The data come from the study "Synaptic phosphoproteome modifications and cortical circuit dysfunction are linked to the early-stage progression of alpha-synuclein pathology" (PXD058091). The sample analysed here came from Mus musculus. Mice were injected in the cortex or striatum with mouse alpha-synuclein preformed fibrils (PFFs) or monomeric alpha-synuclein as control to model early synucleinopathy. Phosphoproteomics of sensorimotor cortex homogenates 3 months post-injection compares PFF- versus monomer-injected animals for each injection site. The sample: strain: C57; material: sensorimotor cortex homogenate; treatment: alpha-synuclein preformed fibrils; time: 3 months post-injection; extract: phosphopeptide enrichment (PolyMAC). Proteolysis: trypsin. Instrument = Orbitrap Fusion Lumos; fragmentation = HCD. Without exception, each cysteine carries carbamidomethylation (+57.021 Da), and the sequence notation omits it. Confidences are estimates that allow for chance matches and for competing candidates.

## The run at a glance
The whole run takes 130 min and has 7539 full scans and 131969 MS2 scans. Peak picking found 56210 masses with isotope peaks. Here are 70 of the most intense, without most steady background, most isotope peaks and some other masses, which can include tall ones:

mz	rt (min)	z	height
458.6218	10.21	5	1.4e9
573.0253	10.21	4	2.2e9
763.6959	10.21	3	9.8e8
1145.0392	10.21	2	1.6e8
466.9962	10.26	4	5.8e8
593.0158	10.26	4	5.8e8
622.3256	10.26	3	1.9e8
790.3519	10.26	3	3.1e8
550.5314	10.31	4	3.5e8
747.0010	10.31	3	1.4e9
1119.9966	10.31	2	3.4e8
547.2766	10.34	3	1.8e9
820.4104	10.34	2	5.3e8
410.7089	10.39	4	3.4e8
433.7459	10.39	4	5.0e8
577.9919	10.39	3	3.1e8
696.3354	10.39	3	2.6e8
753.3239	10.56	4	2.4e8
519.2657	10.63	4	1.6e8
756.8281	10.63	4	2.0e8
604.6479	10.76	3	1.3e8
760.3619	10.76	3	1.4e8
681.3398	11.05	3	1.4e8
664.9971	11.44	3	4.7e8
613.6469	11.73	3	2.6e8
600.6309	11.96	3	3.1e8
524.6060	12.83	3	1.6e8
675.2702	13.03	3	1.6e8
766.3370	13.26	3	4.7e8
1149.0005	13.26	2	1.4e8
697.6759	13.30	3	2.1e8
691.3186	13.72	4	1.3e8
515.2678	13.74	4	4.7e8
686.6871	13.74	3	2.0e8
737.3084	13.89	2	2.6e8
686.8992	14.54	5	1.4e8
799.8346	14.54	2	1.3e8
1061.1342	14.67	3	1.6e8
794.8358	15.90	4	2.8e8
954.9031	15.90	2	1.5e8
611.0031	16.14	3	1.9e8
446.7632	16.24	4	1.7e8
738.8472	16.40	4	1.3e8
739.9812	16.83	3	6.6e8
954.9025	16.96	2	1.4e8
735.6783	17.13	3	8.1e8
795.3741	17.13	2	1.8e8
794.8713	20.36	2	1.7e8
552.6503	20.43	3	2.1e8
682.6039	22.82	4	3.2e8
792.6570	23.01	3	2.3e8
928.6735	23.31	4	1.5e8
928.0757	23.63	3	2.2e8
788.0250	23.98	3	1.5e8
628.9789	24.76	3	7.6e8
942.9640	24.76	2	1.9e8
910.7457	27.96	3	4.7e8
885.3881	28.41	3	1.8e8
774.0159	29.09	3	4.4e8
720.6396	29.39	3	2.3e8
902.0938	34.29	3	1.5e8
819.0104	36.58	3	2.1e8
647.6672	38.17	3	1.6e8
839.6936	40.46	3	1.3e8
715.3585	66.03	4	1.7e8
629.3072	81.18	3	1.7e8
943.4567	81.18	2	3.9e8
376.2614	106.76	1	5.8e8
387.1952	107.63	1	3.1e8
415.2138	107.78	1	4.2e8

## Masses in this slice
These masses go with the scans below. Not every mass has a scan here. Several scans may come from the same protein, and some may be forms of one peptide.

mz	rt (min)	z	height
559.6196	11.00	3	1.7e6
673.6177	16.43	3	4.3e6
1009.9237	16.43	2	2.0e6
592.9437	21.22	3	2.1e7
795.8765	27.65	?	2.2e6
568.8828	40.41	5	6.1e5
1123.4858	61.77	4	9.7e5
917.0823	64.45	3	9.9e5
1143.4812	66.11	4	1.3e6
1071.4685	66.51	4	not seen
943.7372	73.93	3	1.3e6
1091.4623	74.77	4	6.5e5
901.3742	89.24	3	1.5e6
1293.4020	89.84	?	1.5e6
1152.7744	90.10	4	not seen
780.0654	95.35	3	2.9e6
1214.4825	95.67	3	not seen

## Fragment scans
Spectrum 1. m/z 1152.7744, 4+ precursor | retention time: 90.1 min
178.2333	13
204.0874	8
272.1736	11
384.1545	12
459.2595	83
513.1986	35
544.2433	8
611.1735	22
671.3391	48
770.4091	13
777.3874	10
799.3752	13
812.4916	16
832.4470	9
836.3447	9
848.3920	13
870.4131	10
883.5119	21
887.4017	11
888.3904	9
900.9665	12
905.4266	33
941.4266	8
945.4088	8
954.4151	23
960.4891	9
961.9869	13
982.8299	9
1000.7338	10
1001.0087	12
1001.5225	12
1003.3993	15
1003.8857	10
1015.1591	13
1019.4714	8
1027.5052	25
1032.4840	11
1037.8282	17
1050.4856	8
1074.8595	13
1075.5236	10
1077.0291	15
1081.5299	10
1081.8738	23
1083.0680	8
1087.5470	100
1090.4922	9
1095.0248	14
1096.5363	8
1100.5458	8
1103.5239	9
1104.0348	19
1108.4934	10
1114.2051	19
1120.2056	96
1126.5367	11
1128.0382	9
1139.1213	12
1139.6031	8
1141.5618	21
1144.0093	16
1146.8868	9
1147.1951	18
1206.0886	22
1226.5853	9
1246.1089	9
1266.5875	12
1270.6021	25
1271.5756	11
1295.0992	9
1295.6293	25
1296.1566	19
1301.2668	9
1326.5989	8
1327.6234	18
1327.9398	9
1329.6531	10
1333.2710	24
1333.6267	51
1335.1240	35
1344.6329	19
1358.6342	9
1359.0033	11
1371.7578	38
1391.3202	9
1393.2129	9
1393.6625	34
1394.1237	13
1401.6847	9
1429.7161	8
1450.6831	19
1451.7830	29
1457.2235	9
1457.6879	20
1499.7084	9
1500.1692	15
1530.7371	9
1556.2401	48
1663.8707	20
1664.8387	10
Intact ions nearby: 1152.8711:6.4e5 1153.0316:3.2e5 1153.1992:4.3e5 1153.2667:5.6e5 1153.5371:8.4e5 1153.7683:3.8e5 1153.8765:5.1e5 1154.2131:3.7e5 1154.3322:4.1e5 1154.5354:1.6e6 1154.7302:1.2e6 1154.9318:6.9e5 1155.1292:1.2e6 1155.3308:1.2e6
Likeliest peptide: ADS[+79.9663]QEPSPFDSQQPTMLEEEEVMIAHAHPQEVYNEYVPR
Estimated probability: 0.80
Other possibilities: ADSQEPS[+79.9663]PFDSQQPTMLEEEEVMIAHAHPQEVYNEYVPR 0.05
Fragment assignments for the leading candidate: y2 +PR 272.1736, y6 777.3874, y11 1393.6625, y12 +H 1530.7371, y16^2 961.9869, y17^2 +M 1027.5052, y18^2 +V 1077.0291, y19^2 +E 1141.5618, y20^2 +E 1206.0886, y21^2 +E 1270.6021, y22^2 +E 1335.1240, y26^2 1556.2401, y26^3 1037.8282, y34^3 1333.2710, b5 611.1735, y22-NH3^2 1326.5989, b4-H3PO4 384.1545, b5-H3PO4 513.1986, internal PSPFD 544.2433

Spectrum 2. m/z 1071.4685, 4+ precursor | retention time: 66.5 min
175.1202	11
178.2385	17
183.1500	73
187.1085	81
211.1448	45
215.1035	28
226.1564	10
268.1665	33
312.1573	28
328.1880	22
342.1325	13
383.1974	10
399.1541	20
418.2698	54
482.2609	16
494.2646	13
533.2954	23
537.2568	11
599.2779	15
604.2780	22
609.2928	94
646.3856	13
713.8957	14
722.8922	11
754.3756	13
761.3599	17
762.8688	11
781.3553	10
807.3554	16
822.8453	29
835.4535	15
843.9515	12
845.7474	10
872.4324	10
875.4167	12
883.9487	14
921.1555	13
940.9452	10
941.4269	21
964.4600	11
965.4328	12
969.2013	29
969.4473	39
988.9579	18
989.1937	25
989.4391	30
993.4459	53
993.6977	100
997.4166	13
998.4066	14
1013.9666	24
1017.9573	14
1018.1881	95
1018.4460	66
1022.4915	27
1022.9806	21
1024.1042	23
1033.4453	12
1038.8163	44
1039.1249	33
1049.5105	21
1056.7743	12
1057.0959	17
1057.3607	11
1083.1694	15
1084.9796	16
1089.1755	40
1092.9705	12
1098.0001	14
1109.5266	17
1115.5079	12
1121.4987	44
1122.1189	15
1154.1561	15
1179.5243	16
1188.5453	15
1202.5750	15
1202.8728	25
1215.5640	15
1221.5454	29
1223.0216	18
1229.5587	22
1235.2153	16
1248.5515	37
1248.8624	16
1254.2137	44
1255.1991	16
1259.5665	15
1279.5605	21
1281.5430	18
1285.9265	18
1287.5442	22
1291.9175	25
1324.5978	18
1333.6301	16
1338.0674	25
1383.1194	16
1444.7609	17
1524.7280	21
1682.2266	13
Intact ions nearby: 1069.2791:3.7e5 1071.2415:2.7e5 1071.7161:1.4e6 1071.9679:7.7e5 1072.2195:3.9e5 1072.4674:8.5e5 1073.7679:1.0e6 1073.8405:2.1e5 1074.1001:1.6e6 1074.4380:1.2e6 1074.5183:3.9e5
Likeliest peptide: DVPLGPEDPKEEDGSFDYS[+79.9663]DEDNKPLQGS[+79.9663]QTSLDGTIK
Estimated probability: 0.30
Other possibilities: DVPLGPEDPKEEDGSFDYS[+79.9663]DEDNKPLQGSQTS[+79.9663]LDGTIK 0.20; DVPLGPEDPKEEDGSFDYS[+79.9663]DEDNKPLQGSQT[+79.9663]SLDGTIK 0.10; other 0.40
Fragment assignments for the leading candidate: y4 418.2698, y5 +D 533.2954, y6 +L 646.3856, y14 1524.7280, y14^2 762.8688, y16^2 +NK 883.9487, y29^2 1682.2266, y30^3 +P 1154.1561, b2 +DV 215.1035, b3 +P 312.1573, b5 +LG 482.2609, y14-H3PO4^2 713.8957, y16-NH3^2 875.4167, y20-H3PO4^2 1098.0001, y21-H3PO4^2 1179.5243, a2 187.1085

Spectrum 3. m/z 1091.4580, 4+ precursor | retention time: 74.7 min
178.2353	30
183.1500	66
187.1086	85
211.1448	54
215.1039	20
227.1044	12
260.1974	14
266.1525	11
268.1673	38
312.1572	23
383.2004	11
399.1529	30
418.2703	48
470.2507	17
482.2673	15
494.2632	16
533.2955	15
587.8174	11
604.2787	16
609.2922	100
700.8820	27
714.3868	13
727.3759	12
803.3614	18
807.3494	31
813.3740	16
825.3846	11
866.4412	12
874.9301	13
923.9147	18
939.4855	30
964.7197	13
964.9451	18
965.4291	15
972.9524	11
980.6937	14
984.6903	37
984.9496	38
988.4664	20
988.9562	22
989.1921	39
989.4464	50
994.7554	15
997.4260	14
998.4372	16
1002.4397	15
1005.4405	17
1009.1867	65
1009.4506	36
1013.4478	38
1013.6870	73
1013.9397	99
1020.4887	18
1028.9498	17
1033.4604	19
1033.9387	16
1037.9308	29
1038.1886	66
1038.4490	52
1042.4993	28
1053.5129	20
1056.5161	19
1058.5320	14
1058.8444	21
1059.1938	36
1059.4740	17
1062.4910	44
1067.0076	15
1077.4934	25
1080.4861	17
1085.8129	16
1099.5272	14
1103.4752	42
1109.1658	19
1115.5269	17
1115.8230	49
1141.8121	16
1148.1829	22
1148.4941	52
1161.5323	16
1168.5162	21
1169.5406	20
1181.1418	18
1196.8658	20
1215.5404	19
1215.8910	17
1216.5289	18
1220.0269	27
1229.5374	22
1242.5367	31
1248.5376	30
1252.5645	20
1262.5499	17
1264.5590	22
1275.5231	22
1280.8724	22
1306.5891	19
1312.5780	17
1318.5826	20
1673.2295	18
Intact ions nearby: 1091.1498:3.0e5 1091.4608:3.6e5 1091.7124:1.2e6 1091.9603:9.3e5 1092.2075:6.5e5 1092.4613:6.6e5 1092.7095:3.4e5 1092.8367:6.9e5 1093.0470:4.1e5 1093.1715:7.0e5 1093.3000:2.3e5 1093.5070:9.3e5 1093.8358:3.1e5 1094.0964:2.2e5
Likeliest peptide: DVPLGPEDPKEEDGS[+79.9663]FDYSDEDNKPLQGS[+79.9663]QTS[+79.9663]LDGTIK
Estimated probability: 0.35
Other possibilities: DVPLGPEDPKEEDGSFDYS[+79.9663]DEDNKPLQGS[+79.9663]QTS[+79.9663]LDGTIK 0.15; DVPLGPEDPKEEDGSFDY[+79.9663]SDEDNKPLQGS[+79.9663]QTS[+79.9663]LDGTIK 0.10; DVPLGPEDPKEEDGS[+79.9663]FDYSDEDNKPLQGSQT[+79.9663]S[+79.9663]LDGTIK 0.05; other 0.35
Fragment assignments for the leading candidate: y2 +IK 260.1974, y4 +GT 418.2703, y5 +D 533.2955, y7 +S[+79.9663]L 813.3740, y9 +QT 1042.4993, y16^2 923.9147, y19^2 +DED 1103.4752, y36^4 1037.9308, b2 +DV 215.1039, b3 +P 312.1572, b5 +LG 482.2673, y11-H3PO4 1168.5162, y16-H3PO4^2 874.9301, y21-NH3^2 1220.0269, y29-H3PO4^2 1673.2295, a2 187.1086, y36^4 isotope 1038.1886

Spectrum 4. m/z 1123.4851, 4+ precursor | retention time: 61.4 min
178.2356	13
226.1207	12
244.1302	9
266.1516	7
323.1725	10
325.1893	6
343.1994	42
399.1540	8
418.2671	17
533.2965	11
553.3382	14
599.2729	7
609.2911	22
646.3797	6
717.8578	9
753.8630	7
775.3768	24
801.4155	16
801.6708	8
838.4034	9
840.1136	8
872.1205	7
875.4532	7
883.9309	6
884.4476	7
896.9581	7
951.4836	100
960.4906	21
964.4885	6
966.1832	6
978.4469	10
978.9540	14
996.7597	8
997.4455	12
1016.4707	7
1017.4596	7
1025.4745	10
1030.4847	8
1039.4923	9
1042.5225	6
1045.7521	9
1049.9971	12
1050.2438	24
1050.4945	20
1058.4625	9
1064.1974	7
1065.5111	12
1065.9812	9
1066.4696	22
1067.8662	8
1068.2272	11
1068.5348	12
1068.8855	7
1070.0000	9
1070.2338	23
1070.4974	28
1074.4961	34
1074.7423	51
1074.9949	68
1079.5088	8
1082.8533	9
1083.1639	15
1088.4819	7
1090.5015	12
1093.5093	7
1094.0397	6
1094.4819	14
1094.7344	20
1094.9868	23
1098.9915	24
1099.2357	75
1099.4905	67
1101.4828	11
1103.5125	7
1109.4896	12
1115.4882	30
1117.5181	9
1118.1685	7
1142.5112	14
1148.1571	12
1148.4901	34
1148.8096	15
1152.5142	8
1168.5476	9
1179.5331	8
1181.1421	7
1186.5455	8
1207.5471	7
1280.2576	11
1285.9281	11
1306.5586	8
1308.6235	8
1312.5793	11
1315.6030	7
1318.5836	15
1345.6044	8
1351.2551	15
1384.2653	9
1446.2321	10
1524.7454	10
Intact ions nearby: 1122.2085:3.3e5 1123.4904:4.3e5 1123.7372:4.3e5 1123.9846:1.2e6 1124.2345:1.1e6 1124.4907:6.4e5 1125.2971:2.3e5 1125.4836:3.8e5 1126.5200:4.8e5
Likeliest peptide: KDVPLGPEDPKEEDGS[+79.9663]FDYS[+79.9663]DEDNKPLQGSQTS[+79.9663]LDGTIK
Estimated probability: 0.20
Other possibilities: KDVPLGPEDPKEEDGS[+79.9663]FDYS[+79.9663]DEDNKPLQGS[+79.9663]QTSLDGTIK 0.15; KDVPLGPEDPKEEDGS[+79.9663]FDYS[+79.9663]DEDNKPLQGSQT[+79.9663]SLDGTIK 0.10; KDVPLGPEDPKEEDGS[+79.9663]FDYSDEDNKPLQGS[+79.9663]QTS[+79.9663]LDGTIK 0.05; other 0.50
Fragment assignments for the leading candidate: y4 418.2671, y5 +D 533.2965, y6 +L 646.3797, y11 1186.5455, y14 +PLQ 1524.7454, b2 +KD 244.1302, b3 +V 343.1994, b5 +PL 553.3382, b9 951.4836, b13^2 717.8578, b14^2 +D 775.3768, y14-H2O^2 753.8630, y21-H3PO4^2 1179.5331, b2-H2O 226.1207, b3-H2O 325.1893, b16-H3PO4^2 838.4034, precursor-H3PO4^4 1098.9915, internal GPED 399.1540, internal PKEED 599.2729, internal PLGPED 609.2911, precursor-H3PO4^4 isotope 1099.2357, precursor-H3PO4^4 2nd isotope 1099.4905

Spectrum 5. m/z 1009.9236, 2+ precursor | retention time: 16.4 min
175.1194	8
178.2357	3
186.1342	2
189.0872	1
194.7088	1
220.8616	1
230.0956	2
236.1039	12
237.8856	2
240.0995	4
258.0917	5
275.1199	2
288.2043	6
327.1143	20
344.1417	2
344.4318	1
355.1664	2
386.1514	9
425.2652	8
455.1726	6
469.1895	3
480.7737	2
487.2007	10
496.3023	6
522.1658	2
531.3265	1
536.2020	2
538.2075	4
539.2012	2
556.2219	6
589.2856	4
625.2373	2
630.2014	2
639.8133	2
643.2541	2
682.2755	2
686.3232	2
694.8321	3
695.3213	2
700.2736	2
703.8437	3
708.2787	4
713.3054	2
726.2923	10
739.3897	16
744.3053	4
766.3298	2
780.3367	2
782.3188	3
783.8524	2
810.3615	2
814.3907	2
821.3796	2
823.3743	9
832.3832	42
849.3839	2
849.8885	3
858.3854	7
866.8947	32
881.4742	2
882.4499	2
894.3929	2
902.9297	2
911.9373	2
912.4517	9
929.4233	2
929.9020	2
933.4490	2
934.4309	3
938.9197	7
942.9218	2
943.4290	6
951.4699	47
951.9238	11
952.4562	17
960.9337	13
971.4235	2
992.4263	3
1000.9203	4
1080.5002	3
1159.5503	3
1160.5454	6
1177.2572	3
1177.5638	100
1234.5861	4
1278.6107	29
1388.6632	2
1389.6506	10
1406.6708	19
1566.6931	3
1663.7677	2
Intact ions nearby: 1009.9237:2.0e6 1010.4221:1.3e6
Likeliest peptide: STS[+79.9663]PCQTPEPDNEAHIR
Estimated probability: 0.99
Fragment assignments: y1 +R 175.1194, y2 +I 288.2043, y3 +H 425.2652, y4 +A 496.3023, y6 +NE 739.3897, y8 +PD 951.4699, y9 +E 1080.5002, y10 +P 1177.5638, y10^2 589.2856, y11 +T 1278.6107, y11^2 639.8133, y12 +Q 1406.6708, y12^2 703.8437, y13 +C 1566.6931, y13^2 783.8524, y14 +P 1663.7677, y14^2 832.3832, b2 +ST 189.0872, y8-H2O 933.4490, y8-NH3 934.4309, y10-H2O 1159.5503, y10-NH3 1160.5454, y12-H2O 1388.6632, y12-NH3 1389.6506, y12-H2O^2 694.8321, y12-NH3^2 695.3213, y14-H2O^2 823.3743, y15-H3PO4^2 866.8947, b4-H3PO4 355.1664, b6-H3PO4 643.2541, b7-H3PO4 744.3053, precursor-H3PO4^2 960.9337, precursor-H2O^2 1000.9203, internal PC-CO 230.0956, internal PC 258.0917, internal PCQ 386.1514, internal PCQT 487.2007, internal PEPDNE 682.2755

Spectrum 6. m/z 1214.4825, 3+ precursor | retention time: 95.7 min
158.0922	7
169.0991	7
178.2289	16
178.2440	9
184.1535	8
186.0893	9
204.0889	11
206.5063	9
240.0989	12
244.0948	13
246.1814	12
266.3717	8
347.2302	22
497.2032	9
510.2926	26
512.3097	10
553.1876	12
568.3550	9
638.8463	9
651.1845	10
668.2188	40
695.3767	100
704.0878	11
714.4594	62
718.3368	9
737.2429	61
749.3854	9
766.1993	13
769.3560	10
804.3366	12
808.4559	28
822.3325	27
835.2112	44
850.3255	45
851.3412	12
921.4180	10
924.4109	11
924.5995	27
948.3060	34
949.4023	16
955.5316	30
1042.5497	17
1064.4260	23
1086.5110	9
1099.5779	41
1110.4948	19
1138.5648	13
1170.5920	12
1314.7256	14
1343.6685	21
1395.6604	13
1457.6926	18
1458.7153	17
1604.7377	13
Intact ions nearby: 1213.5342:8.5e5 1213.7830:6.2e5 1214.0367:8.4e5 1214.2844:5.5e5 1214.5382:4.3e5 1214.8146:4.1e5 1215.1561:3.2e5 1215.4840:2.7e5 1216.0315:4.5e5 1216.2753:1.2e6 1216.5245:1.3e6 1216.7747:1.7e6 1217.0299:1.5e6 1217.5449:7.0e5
Likeliest peptide: [-17.0265]-QQES[+79.9663]DDS[+79.9663]LVDYGEGGEGQFNEDGSFIGQYTVK
Estimated probability: 0.95
Other possibilities: [-17.0265]-QQES[+79.9663]DDSLVDY[+79.9663]GEGGEGQFNEDGSFIGQYTVK 0.05
Fragment assignments for the leading candidate: y2 +VK 246.1814, y3 +T 347.2302, y4 +Y 510.2926, y6 +GQ 695.3767, y7 +I 808.4559, y8 +F 955.5316, y9 +S 1042.5497, y10 +G 1099.5779, y12 +ED 1343.6685, y13 +N 1457.6926, y14 +F 1604.7377, b2 +[-17.0265]-QQ 240.0989, b6 766.1993, b5-H3PO4 553.1876, b6-H3PO4 668.2188, b7-H3PO4 835.2112, b8-H3PO4 948.3060, internal GQ-CO 158.0922, internal GQ 186.0893, internal NE 244.0948

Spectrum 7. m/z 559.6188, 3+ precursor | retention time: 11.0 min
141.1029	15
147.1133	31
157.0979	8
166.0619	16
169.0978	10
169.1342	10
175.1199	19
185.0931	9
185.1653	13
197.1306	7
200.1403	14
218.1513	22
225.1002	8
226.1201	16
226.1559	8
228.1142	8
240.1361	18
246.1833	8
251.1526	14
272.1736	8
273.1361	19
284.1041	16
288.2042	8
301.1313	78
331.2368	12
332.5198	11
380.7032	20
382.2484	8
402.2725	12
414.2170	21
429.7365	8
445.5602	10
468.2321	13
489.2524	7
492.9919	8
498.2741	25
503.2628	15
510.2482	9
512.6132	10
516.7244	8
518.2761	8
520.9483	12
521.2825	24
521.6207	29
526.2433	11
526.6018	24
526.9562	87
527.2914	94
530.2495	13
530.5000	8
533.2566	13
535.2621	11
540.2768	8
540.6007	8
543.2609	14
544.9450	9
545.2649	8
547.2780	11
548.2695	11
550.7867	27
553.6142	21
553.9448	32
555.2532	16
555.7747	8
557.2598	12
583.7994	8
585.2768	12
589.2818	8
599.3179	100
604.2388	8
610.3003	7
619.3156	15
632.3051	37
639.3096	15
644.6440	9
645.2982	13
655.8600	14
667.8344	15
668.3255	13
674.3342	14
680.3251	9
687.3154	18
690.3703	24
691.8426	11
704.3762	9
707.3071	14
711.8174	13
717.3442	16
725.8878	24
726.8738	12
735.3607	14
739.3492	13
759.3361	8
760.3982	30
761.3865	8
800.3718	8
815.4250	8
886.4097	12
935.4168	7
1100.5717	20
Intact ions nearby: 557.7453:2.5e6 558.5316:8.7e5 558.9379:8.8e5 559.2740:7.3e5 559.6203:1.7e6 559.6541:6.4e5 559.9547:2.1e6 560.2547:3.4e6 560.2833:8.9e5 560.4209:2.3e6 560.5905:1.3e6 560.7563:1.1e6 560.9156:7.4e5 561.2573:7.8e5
Likeliest peptide: KAS[+79.9663]LPPGSVKEEQAR
Estimated probability: 0.99
Fragment assignments: y1 +R 175.1199, y4 +EQA 503.2628, y5 +E 632.3051, y6 +K 760.3982, y6^2 380.7032, y10 1100.5717, y10^2 550.7867, y11^2 +P 599.3179, y12^2 +L 655.8600, b2 +KA 200.1403, b6 674.3342, y13-H3PO4^2 690.3703, y14-H3PO4^2 725.8878, b4-H3PO4 382.2484, b8-H2O 800.3718, precursor-H3PO4^3 526.9562, precursor-H2O^3 553.6142, precursor-NH3^3 553.9448, precursor-H3PO4^3 isotope 527.2914

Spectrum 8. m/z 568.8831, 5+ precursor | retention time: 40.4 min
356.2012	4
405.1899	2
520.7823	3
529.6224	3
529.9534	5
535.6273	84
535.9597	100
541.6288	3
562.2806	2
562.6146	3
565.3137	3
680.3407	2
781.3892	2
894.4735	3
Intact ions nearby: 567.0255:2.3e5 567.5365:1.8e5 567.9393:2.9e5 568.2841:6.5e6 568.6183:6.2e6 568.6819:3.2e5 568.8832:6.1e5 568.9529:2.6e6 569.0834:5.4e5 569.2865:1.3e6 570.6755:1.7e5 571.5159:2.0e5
Likeliest peptide: [-17.0265]-QCWREKPYERPSFAQILVS[+79.9663]LNR
Estimated probability: 0.55
Other possibilities: other 0.45
Fragment assignments: y6 781.3892, y7 +I 894.4735

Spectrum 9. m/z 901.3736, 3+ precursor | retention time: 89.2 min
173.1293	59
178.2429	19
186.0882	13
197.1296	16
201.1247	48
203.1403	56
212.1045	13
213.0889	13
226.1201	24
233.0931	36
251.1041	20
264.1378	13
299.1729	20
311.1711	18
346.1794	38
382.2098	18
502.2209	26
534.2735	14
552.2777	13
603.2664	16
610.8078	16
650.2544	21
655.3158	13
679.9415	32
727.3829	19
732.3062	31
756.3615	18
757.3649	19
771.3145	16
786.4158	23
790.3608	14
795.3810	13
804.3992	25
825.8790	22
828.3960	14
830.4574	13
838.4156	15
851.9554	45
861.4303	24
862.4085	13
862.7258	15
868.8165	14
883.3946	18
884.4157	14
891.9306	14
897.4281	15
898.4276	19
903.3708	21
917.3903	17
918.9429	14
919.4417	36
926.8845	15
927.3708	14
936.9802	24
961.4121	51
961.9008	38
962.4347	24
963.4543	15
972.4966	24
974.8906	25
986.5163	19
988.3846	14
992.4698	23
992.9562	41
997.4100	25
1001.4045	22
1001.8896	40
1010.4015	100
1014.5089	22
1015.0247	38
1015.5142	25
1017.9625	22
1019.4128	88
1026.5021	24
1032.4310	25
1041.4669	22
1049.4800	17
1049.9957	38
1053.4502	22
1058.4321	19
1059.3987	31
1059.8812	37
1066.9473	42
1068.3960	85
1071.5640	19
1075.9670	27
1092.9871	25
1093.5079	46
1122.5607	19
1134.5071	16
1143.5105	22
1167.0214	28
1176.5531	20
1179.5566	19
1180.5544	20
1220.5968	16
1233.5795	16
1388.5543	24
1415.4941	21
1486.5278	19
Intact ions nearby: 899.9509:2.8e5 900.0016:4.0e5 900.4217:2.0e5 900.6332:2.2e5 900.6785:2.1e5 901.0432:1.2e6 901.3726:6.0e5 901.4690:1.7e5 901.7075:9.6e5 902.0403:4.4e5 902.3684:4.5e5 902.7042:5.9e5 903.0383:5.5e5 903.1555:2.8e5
Likeliest peptide: DKEETEGNES[+79.9663]SEATS[+79.9663]PVNAIYSLA at M+1
Estimated probability: 0.65
Other possibilities: DKEETEGNESS[+79.9663]EATS[+79.9663]PVNAIYSLA at M+1 0.20; other 0.15
Fragment assignments for the leading candidate: y2 +LA 203.1403, b4 502.2209, b5 +T 603.2664, b6 +E 732.3062, b8 +GN 903.3708, b9 +E 1032.4310, b12 +S[+79.9663]SE 1415.4941, b13 +A 1486.5278, b19^2 1068.3960, b2-H2O 226.1201, b7-H2O 771.3145, b13-H3PO4 1388.5543, b19-H3PO4^2 1019.4128, b19-H2O^2 1059.3987, b19-NH3^2 1059.8812, b20-H3PO4^2 1075.9670, internal NAI 299.1729, internal PVN 311.1711, internal PVNA 382.2098

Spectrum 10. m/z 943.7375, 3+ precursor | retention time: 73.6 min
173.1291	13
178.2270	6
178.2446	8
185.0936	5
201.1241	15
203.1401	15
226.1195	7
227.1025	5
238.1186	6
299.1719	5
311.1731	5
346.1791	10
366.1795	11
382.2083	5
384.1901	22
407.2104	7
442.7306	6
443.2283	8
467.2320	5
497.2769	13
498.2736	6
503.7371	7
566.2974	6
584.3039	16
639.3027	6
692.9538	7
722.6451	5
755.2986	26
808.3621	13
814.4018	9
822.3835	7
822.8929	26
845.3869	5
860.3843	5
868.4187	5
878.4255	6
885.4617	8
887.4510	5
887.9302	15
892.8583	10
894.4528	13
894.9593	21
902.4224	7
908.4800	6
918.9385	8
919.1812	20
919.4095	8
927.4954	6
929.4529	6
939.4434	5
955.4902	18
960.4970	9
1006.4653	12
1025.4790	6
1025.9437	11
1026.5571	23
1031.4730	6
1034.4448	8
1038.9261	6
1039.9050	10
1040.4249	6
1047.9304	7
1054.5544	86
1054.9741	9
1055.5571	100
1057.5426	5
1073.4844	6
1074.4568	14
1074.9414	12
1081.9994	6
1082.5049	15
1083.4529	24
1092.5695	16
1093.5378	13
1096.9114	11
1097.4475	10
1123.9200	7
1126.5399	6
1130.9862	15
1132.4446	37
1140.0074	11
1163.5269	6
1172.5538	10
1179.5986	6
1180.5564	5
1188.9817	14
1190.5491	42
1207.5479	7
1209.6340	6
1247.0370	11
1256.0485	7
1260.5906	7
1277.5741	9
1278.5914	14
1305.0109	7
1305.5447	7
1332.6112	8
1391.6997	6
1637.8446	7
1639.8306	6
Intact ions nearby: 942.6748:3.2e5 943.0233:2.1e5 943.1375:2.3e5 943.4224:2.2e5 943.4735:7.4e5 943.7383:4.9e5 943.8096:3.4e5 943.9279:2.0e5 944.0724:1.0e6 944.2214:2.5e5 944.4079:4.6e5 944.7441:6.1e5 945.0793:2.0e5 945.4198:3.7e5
Likeliest peptide: KDKEETEGNESSEAT[+79.9663]S[+79.9663]PVNAIYSLA
Estimated probability: 0.30
Other possibilities: KDKEETEGNESS[+79.9663]EATS[+79.9663]PVNAIYSLA 0.25; KDKEETEGNES[+79.9663]SEATS[+79.9663]PVNAIYSLA 0.20; other 0.25
Fragment assignments for the leading candidate: y2 +LA 203.1401, b6^2 366.1795, b7 +E 860.3843, b9 +GN 1031.4730, b18^2 1039.9050, b19^2 +N 1096.9114, b20^2 +A 1132.4446, b21^2 +I 1188.9817, b2-H2O 226.1195, b2-NH3 227.1025, b16-H3PO4^2 892.8583, b19-H3PO4^2 1047.9304, b20-H3PO4^2 1083.4529, b20-NH3^2 1123.9200, b21-H3PO4^2 1140.0074, b23-H2O^2 1305.0109

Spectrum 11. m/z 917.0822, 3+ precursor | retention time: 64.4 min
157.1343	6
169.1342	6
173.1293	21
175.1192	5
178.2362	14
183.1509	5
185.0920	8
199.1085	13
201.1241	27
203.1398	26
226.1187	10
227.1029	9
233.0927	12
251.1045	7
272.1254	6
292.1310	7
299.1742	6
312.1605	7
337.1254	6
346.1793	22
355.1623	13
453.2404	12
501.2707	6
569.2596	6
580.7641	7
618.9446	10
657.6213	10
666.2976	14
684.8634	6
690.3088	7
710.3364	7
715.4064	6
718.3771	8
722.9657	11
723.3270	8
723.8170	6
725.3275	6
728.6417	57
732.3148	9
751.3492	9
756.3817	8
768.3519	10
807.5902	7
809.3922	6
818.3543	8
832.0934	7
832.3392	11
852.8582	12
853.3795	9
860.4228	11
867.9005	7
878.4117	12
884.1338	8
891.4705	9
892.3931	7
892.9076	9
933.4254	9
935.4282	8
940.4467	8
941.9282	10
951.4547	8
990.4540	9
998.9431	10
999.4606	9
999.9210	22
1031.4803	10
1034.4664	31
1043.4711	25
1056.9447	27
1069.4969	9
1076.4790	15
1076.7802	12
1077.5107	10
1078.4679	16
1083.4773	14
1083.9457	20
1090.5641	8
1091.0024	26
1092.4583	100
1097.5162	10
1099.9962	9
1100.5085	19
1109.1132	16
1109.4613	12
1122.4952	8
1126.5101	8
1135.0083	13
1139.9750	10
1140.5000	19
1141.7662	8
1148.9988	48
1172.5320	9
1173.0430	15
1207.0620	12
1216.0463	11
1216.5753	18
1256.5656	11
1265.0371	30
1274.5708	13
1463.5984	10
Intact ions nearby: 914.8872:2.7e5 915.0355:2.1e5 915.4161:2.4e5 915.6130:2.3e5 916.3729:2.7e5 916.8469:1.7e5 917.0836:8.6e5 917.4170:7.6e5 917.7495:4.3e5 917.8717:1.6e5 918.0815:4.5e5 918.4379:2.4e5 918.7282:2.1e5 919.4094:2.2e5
Likeliest peptide: KDKEETEGNESSEATS[+79.9663]PVNAIYSLA
Estimated probability: 0.85
Other possibilities: other 0.15
Fragment assignments: y2 +LA 203.1398, y4 +YS 453.2404, b4 501.2707, b7 +ETE 860.4228, b9 +GN 1031.4803, b10^2 +E 580.7641, b13 +SSE 1463.5984, b13^2 732.3148, b15^2 +AT 818.3543, b18^2 +S[+79.9663]PV 999.9210, b19^2 +N 1056.9447, b20^2 +A 1092.4583, b21^2 +I 1148.9988, y10-NH3 1097.5162, b2-H2O 226.1187, b2-NH3 227.1029, b16-H3PO4^2 852.8582, b20-H3PO4^2 1043.4711, b20-NH3^2 1083.9457, b21-H3PO4^2 1099.9962, b21-H2O^2 1139.9750, b21-NH3^2 1140.5000, b23-H2O^2 1265.0371, internal NAI 299.1742

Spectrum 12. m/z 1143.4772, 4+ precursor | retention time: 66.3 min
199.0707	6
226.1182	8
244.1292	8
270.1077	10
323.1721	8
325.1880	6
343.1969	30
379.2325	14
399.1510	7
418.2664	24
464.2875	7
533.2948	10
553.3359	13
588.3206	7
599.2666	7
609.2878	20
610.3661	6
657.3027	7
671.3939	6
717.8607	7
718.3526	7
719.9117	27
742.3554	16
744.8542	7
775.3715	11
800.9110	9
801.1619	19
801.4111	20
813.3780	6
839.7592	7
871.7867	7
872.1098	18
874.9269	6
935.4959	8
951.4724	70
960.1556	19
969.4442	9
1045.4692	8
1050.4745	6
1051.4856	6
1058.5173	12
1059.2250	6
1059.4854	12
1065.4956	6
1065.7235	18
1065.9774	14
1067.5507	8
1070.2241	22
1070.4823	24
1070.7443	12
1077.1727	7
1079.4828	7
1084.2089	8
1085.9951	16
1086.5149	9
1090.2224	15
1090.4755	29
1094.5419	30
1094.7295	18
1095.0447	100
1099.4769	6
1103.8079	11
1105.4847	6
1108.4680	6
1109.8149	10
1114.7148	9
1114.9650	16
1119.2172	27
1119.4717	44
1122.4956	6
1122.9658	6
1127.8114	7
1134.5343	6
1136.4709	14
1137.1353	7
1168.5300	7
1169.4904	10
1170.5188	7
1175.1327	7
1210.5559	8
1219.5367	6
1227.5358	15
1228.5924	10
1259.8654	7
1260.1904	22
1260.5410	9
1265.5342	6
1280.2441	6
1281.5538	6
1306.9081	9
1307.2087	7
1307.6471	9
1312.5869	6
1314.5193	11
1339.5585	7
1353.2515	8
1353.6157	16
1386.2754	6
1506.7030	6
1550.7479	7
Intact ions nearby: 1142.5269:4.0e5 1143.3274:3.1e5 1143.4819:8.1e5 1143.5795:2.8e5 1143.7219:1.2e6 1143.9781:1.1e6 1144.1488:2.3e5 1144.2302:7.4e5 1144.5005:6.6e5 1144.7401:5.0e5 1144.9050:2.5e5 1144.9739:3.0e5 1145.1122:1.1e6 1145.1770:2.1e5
Likeliest peptide: KDVPLGPEDPKEEDGS[+79.9663]FDYS[+79.9663]DEDNKPLQGS[+79.9663]QTS[+79.9663]LDGTIK
Estimated probability: 0.40
Other possibilities: KDVPLGPEDPKEEDGS[+79.9663]FDYS[+79.9663]DEDNKPLQGSQT[+79.9663]S[+79.9663]LDGTIK 0.15; KDVPLGPEDPKEEDGS[+79.9663]FDY[+79.9663]SDEDNKPLQGS[+79.9663]QTS[+79.9663]LDGTIK 0.15; KDVPLGPEDPKEEDGS[+79.9663]FDY[+79.9663]SDEDNKPLQGSQT[+79.9663]S[+79.9663]LDGTIK 0.05; other 0.25
Fragment assignments for the leading candidate: y4 418.2664, y5 +D 533.2948, y7 +S[+79.9663]L 813.3780, b2 +KD 244.1292, b3 +V 343.1969, b5 +PL 553.3359, b6 +G 610.3661, b9 +PED 951.4724, b13^2 717.8607, b14^2 +D 775.3715, y11-H3PO4 1168.5300, y14-H3PO4 1506.7030, y16-H3PO4^2 874.9269, b2-H2O 226.1182, b3-H2O 325.1880, b18-H3PO4^2 969.4442

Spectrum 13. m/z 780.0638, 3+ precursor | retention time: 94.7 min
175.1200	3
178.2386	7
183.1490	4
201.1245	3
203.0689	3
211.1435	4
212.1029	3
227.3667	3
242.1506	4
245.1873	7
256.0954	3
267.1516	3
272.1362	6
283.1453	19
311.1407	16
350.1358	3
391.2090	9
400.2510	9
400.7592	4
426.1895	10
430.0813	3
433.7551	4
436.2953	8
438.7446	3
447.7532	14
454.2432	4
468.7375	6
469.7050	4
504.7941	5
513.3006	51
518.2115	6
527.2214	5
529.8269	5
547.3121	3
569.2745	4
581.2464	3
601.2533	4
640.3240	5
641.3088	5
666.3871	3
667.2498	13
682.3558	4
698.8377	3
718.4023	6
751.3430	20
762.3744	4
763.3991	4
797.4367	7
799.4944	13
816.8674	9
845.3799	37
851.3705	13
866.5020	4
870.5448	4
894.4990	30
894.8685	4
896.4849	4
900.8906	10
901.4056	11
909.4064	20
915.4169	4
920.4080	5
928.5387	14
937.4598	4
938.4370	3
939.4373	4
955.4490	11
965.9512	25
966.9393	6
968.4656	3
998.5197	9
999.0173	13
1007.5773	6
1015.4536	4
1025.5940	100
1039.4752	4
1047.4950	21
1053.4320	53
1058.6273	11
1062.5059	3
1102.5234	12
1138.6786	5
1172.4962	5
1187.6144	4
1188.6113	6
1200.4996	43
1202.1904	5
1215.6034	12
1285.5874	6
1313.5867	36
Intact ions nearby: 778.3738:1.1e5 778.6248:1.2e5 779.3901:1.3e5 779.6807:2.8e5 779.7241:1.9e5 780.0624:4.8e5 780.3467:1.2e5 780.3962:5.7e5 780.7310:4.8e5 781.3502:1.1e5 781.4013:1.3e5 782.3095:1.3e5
Likeliest peptide: RDS[+79.9663]LDLASDFLPPIKETDLL
Estimated probability: 0.99
Fragment assignments: y2 +LL 245.1873, y6 718.4023, y8 +PI 928.5387, y9 +P 1025.5940, y9^2 513.3006, y10 +L 1138.6786, b2 +RD 272.1362, b5 +S[+79.9663]LD 667.2498, b7 +LA 851.3705, b7^2 426.1895, b8^2 +S 469.7050, b9 +D 1053.4320, b9^2 527.2214, b10 +F 1200.4996, b11 +L 1313.5867, b18^2 1047.4950, y9-H2O 1007.5773, b4-H3PO4 454.2432, b5-H3PO4 569.2745, b6-H3PO4 682.3558, b9-H3PO4 955.4490, b9-H2O^2 518.2115, b10-H3PO4 1102.5234, b11-H3PO4 1215.6034, b18-H3PO4^2 998.5197, a11 1285.5874, internal LP-CO 183.1490, internal SD 203.0689, internal LP 211.1435, internal SDF 350.1358, internal PPIK 436.2953, internal PPIKET 666.3871, b18-H3PO4^2 isotope 999.0173

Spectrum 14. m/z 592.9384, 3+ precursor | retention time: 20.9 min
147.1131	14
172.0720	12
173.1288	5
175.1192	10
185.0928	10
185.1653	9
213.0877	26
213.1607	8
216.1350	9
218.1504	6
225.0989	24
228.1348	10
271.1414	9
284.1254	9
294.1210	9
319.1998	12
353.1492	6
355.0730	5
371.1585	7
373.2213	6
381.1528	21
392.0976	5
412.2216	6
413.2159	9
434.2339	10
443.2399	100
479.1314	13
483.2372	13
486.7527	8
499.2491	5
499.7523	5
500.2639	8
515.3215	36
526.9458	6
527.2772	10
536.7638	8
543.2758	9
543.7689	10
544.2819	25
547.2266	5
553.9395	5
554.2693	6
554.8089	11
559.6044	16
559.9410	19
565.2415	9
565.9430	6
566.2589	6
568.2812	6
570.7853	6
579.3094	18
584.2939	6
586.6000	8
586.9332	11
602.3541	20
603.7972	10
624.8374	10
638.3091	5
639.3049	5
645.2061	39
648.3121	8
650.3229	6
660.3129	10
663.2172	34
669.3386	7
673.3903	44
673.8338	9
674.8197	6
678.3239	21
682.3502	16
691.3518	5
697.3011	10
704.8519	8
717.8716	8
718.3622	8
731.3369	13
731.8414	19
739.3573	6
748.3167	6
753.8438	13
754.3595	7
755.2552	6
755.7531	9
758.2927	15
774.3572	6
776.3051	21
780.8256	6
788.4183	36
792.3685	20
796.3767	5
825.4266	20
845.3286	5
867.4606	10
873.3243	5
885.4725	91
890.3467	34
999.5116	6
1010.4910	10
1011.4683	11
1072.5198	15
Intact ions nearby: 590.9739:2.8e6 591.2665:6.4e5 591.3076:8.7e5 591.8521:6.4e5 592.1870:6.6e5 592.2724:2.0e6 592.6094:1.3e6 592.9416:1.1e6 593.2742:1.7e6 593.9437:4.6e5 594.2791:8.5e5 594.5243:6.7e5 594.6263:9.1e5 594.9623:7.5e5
Likeliest peptide: GNVLASHSPM[+15.9949]S[+79.9663]PENIK
Estimated probability: 0.65
Other possibilities: GNVLASHS[+79.9663]PM[+15.9949]SPENIK 0.20; other 0.15
Fragment assignments for the leading candidate: y1 +K 147.1131, y12^2 697.3011, y13^2 +L 753.8438, b2 +GN 172.0720, b3 +V 271.1414, b10 1010.4910, y12-H3PO4^2 648.3121, y13-H3PO4^2 704.8519, precursor-H2O^3 586.9332

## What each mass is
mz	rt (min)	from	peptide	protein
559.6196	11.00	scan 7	KAS[+79.9663]LPPGSVKEEQAR	Dock3
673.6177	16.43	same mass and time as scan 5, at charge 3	STS[+79.9663]PCQTPEPDNEAHIR	Usp20
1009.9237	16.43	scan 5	STS[+79.9663]PCQTPEPDNEAHIR	Usp20
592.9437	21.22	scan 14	GNVLASHSPM[+15.9949]S[+79.9663]PENIK (site uncertain)	Dock3
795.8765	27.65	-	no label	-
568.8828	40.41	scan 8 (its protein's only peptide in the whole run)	[-17.0265]-QCWREKPYERPSFAQILVS[+79.9663]LNR (uncertain)	Tek, if the peptide is right (rests on one peptide)
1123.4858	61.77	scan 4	KDVPLGPEDPKEEDGS[+79.9663]FDYS[+79.9663]DEDNKPLQGSQTS[+79.9663]LDGTIK (only a guess)	Nfasc, if the peptide is right
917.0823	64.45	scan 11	KDKEETEGNESSEATS[+79.9663]PVNAIYSLA	Nfasc
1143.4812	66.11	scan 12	KDVPLGPEDPKEEDGS[+79.9663]FDYS[+79.9663]DEDNKPLQGS[+79.9663]QTS[+79.9663]LDGTIK (only a guess)	Nfasc, if the peptide is right
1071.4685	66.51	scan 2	DVPLGPEDPKEEDGSFDYS[+79.9663]DEDNKPLQGS[+79.9663]QTSLDGTIK (only a guess)	Nfasc, if the peptide is right
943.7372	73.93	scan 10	KDKEETEGNESSEAT[+79.9663]S[+79.9663]PVNAIYSLA (only a guess)	Nfasc, if the peptide is right
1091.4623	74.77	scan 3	DVPLGPEDPKEEDGS[+79.9663]FDYSDEDNKPLQGS[+79.9663]QTS[+79.9663]LDGTIK (only a guess)	Nfasc, if the peptide is right
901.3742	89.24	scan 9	DKEETEGNES[+79.9663]SEATS[+79.9663]PVNAIYSLA at M+1 (site uncertain)	Nfasc
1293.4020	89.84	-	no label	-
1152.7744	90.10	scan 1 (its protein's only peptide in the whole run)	ADS[+79.9663]QEPSPFDSQQPTMLEEEEVMIAHAHPQEVYNEYVPR (site uncertain)	Slc39a6 (rests on one peptide)
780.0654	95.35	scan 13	RDS[+79.9663]LDLASDFLPPIKETDLL	Aqp4
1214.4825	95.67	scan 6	[-17.0265]-QQES[+79.9663]DDS[+79.9663]LVDYGEGGEGQFNEDGSFIGQYTVK (site uncertain)	Nfasc

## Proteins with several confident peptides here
- Scans 6, 9 and 11: 3 peptides of Neurofascin (Nfasc, Q810U3). These scans cover residues 1184-1240 of its 1240 residues. Scans 2, 3, 4, 10 and 12 may belong here too.
- Scans 7 and 14: 2 peptides of Dedicator of cytokinesis protein 3 (Dock3, Q8CIQ7). These scans cover residues 1645-1660 and 2003-2017 of its 2027 residues.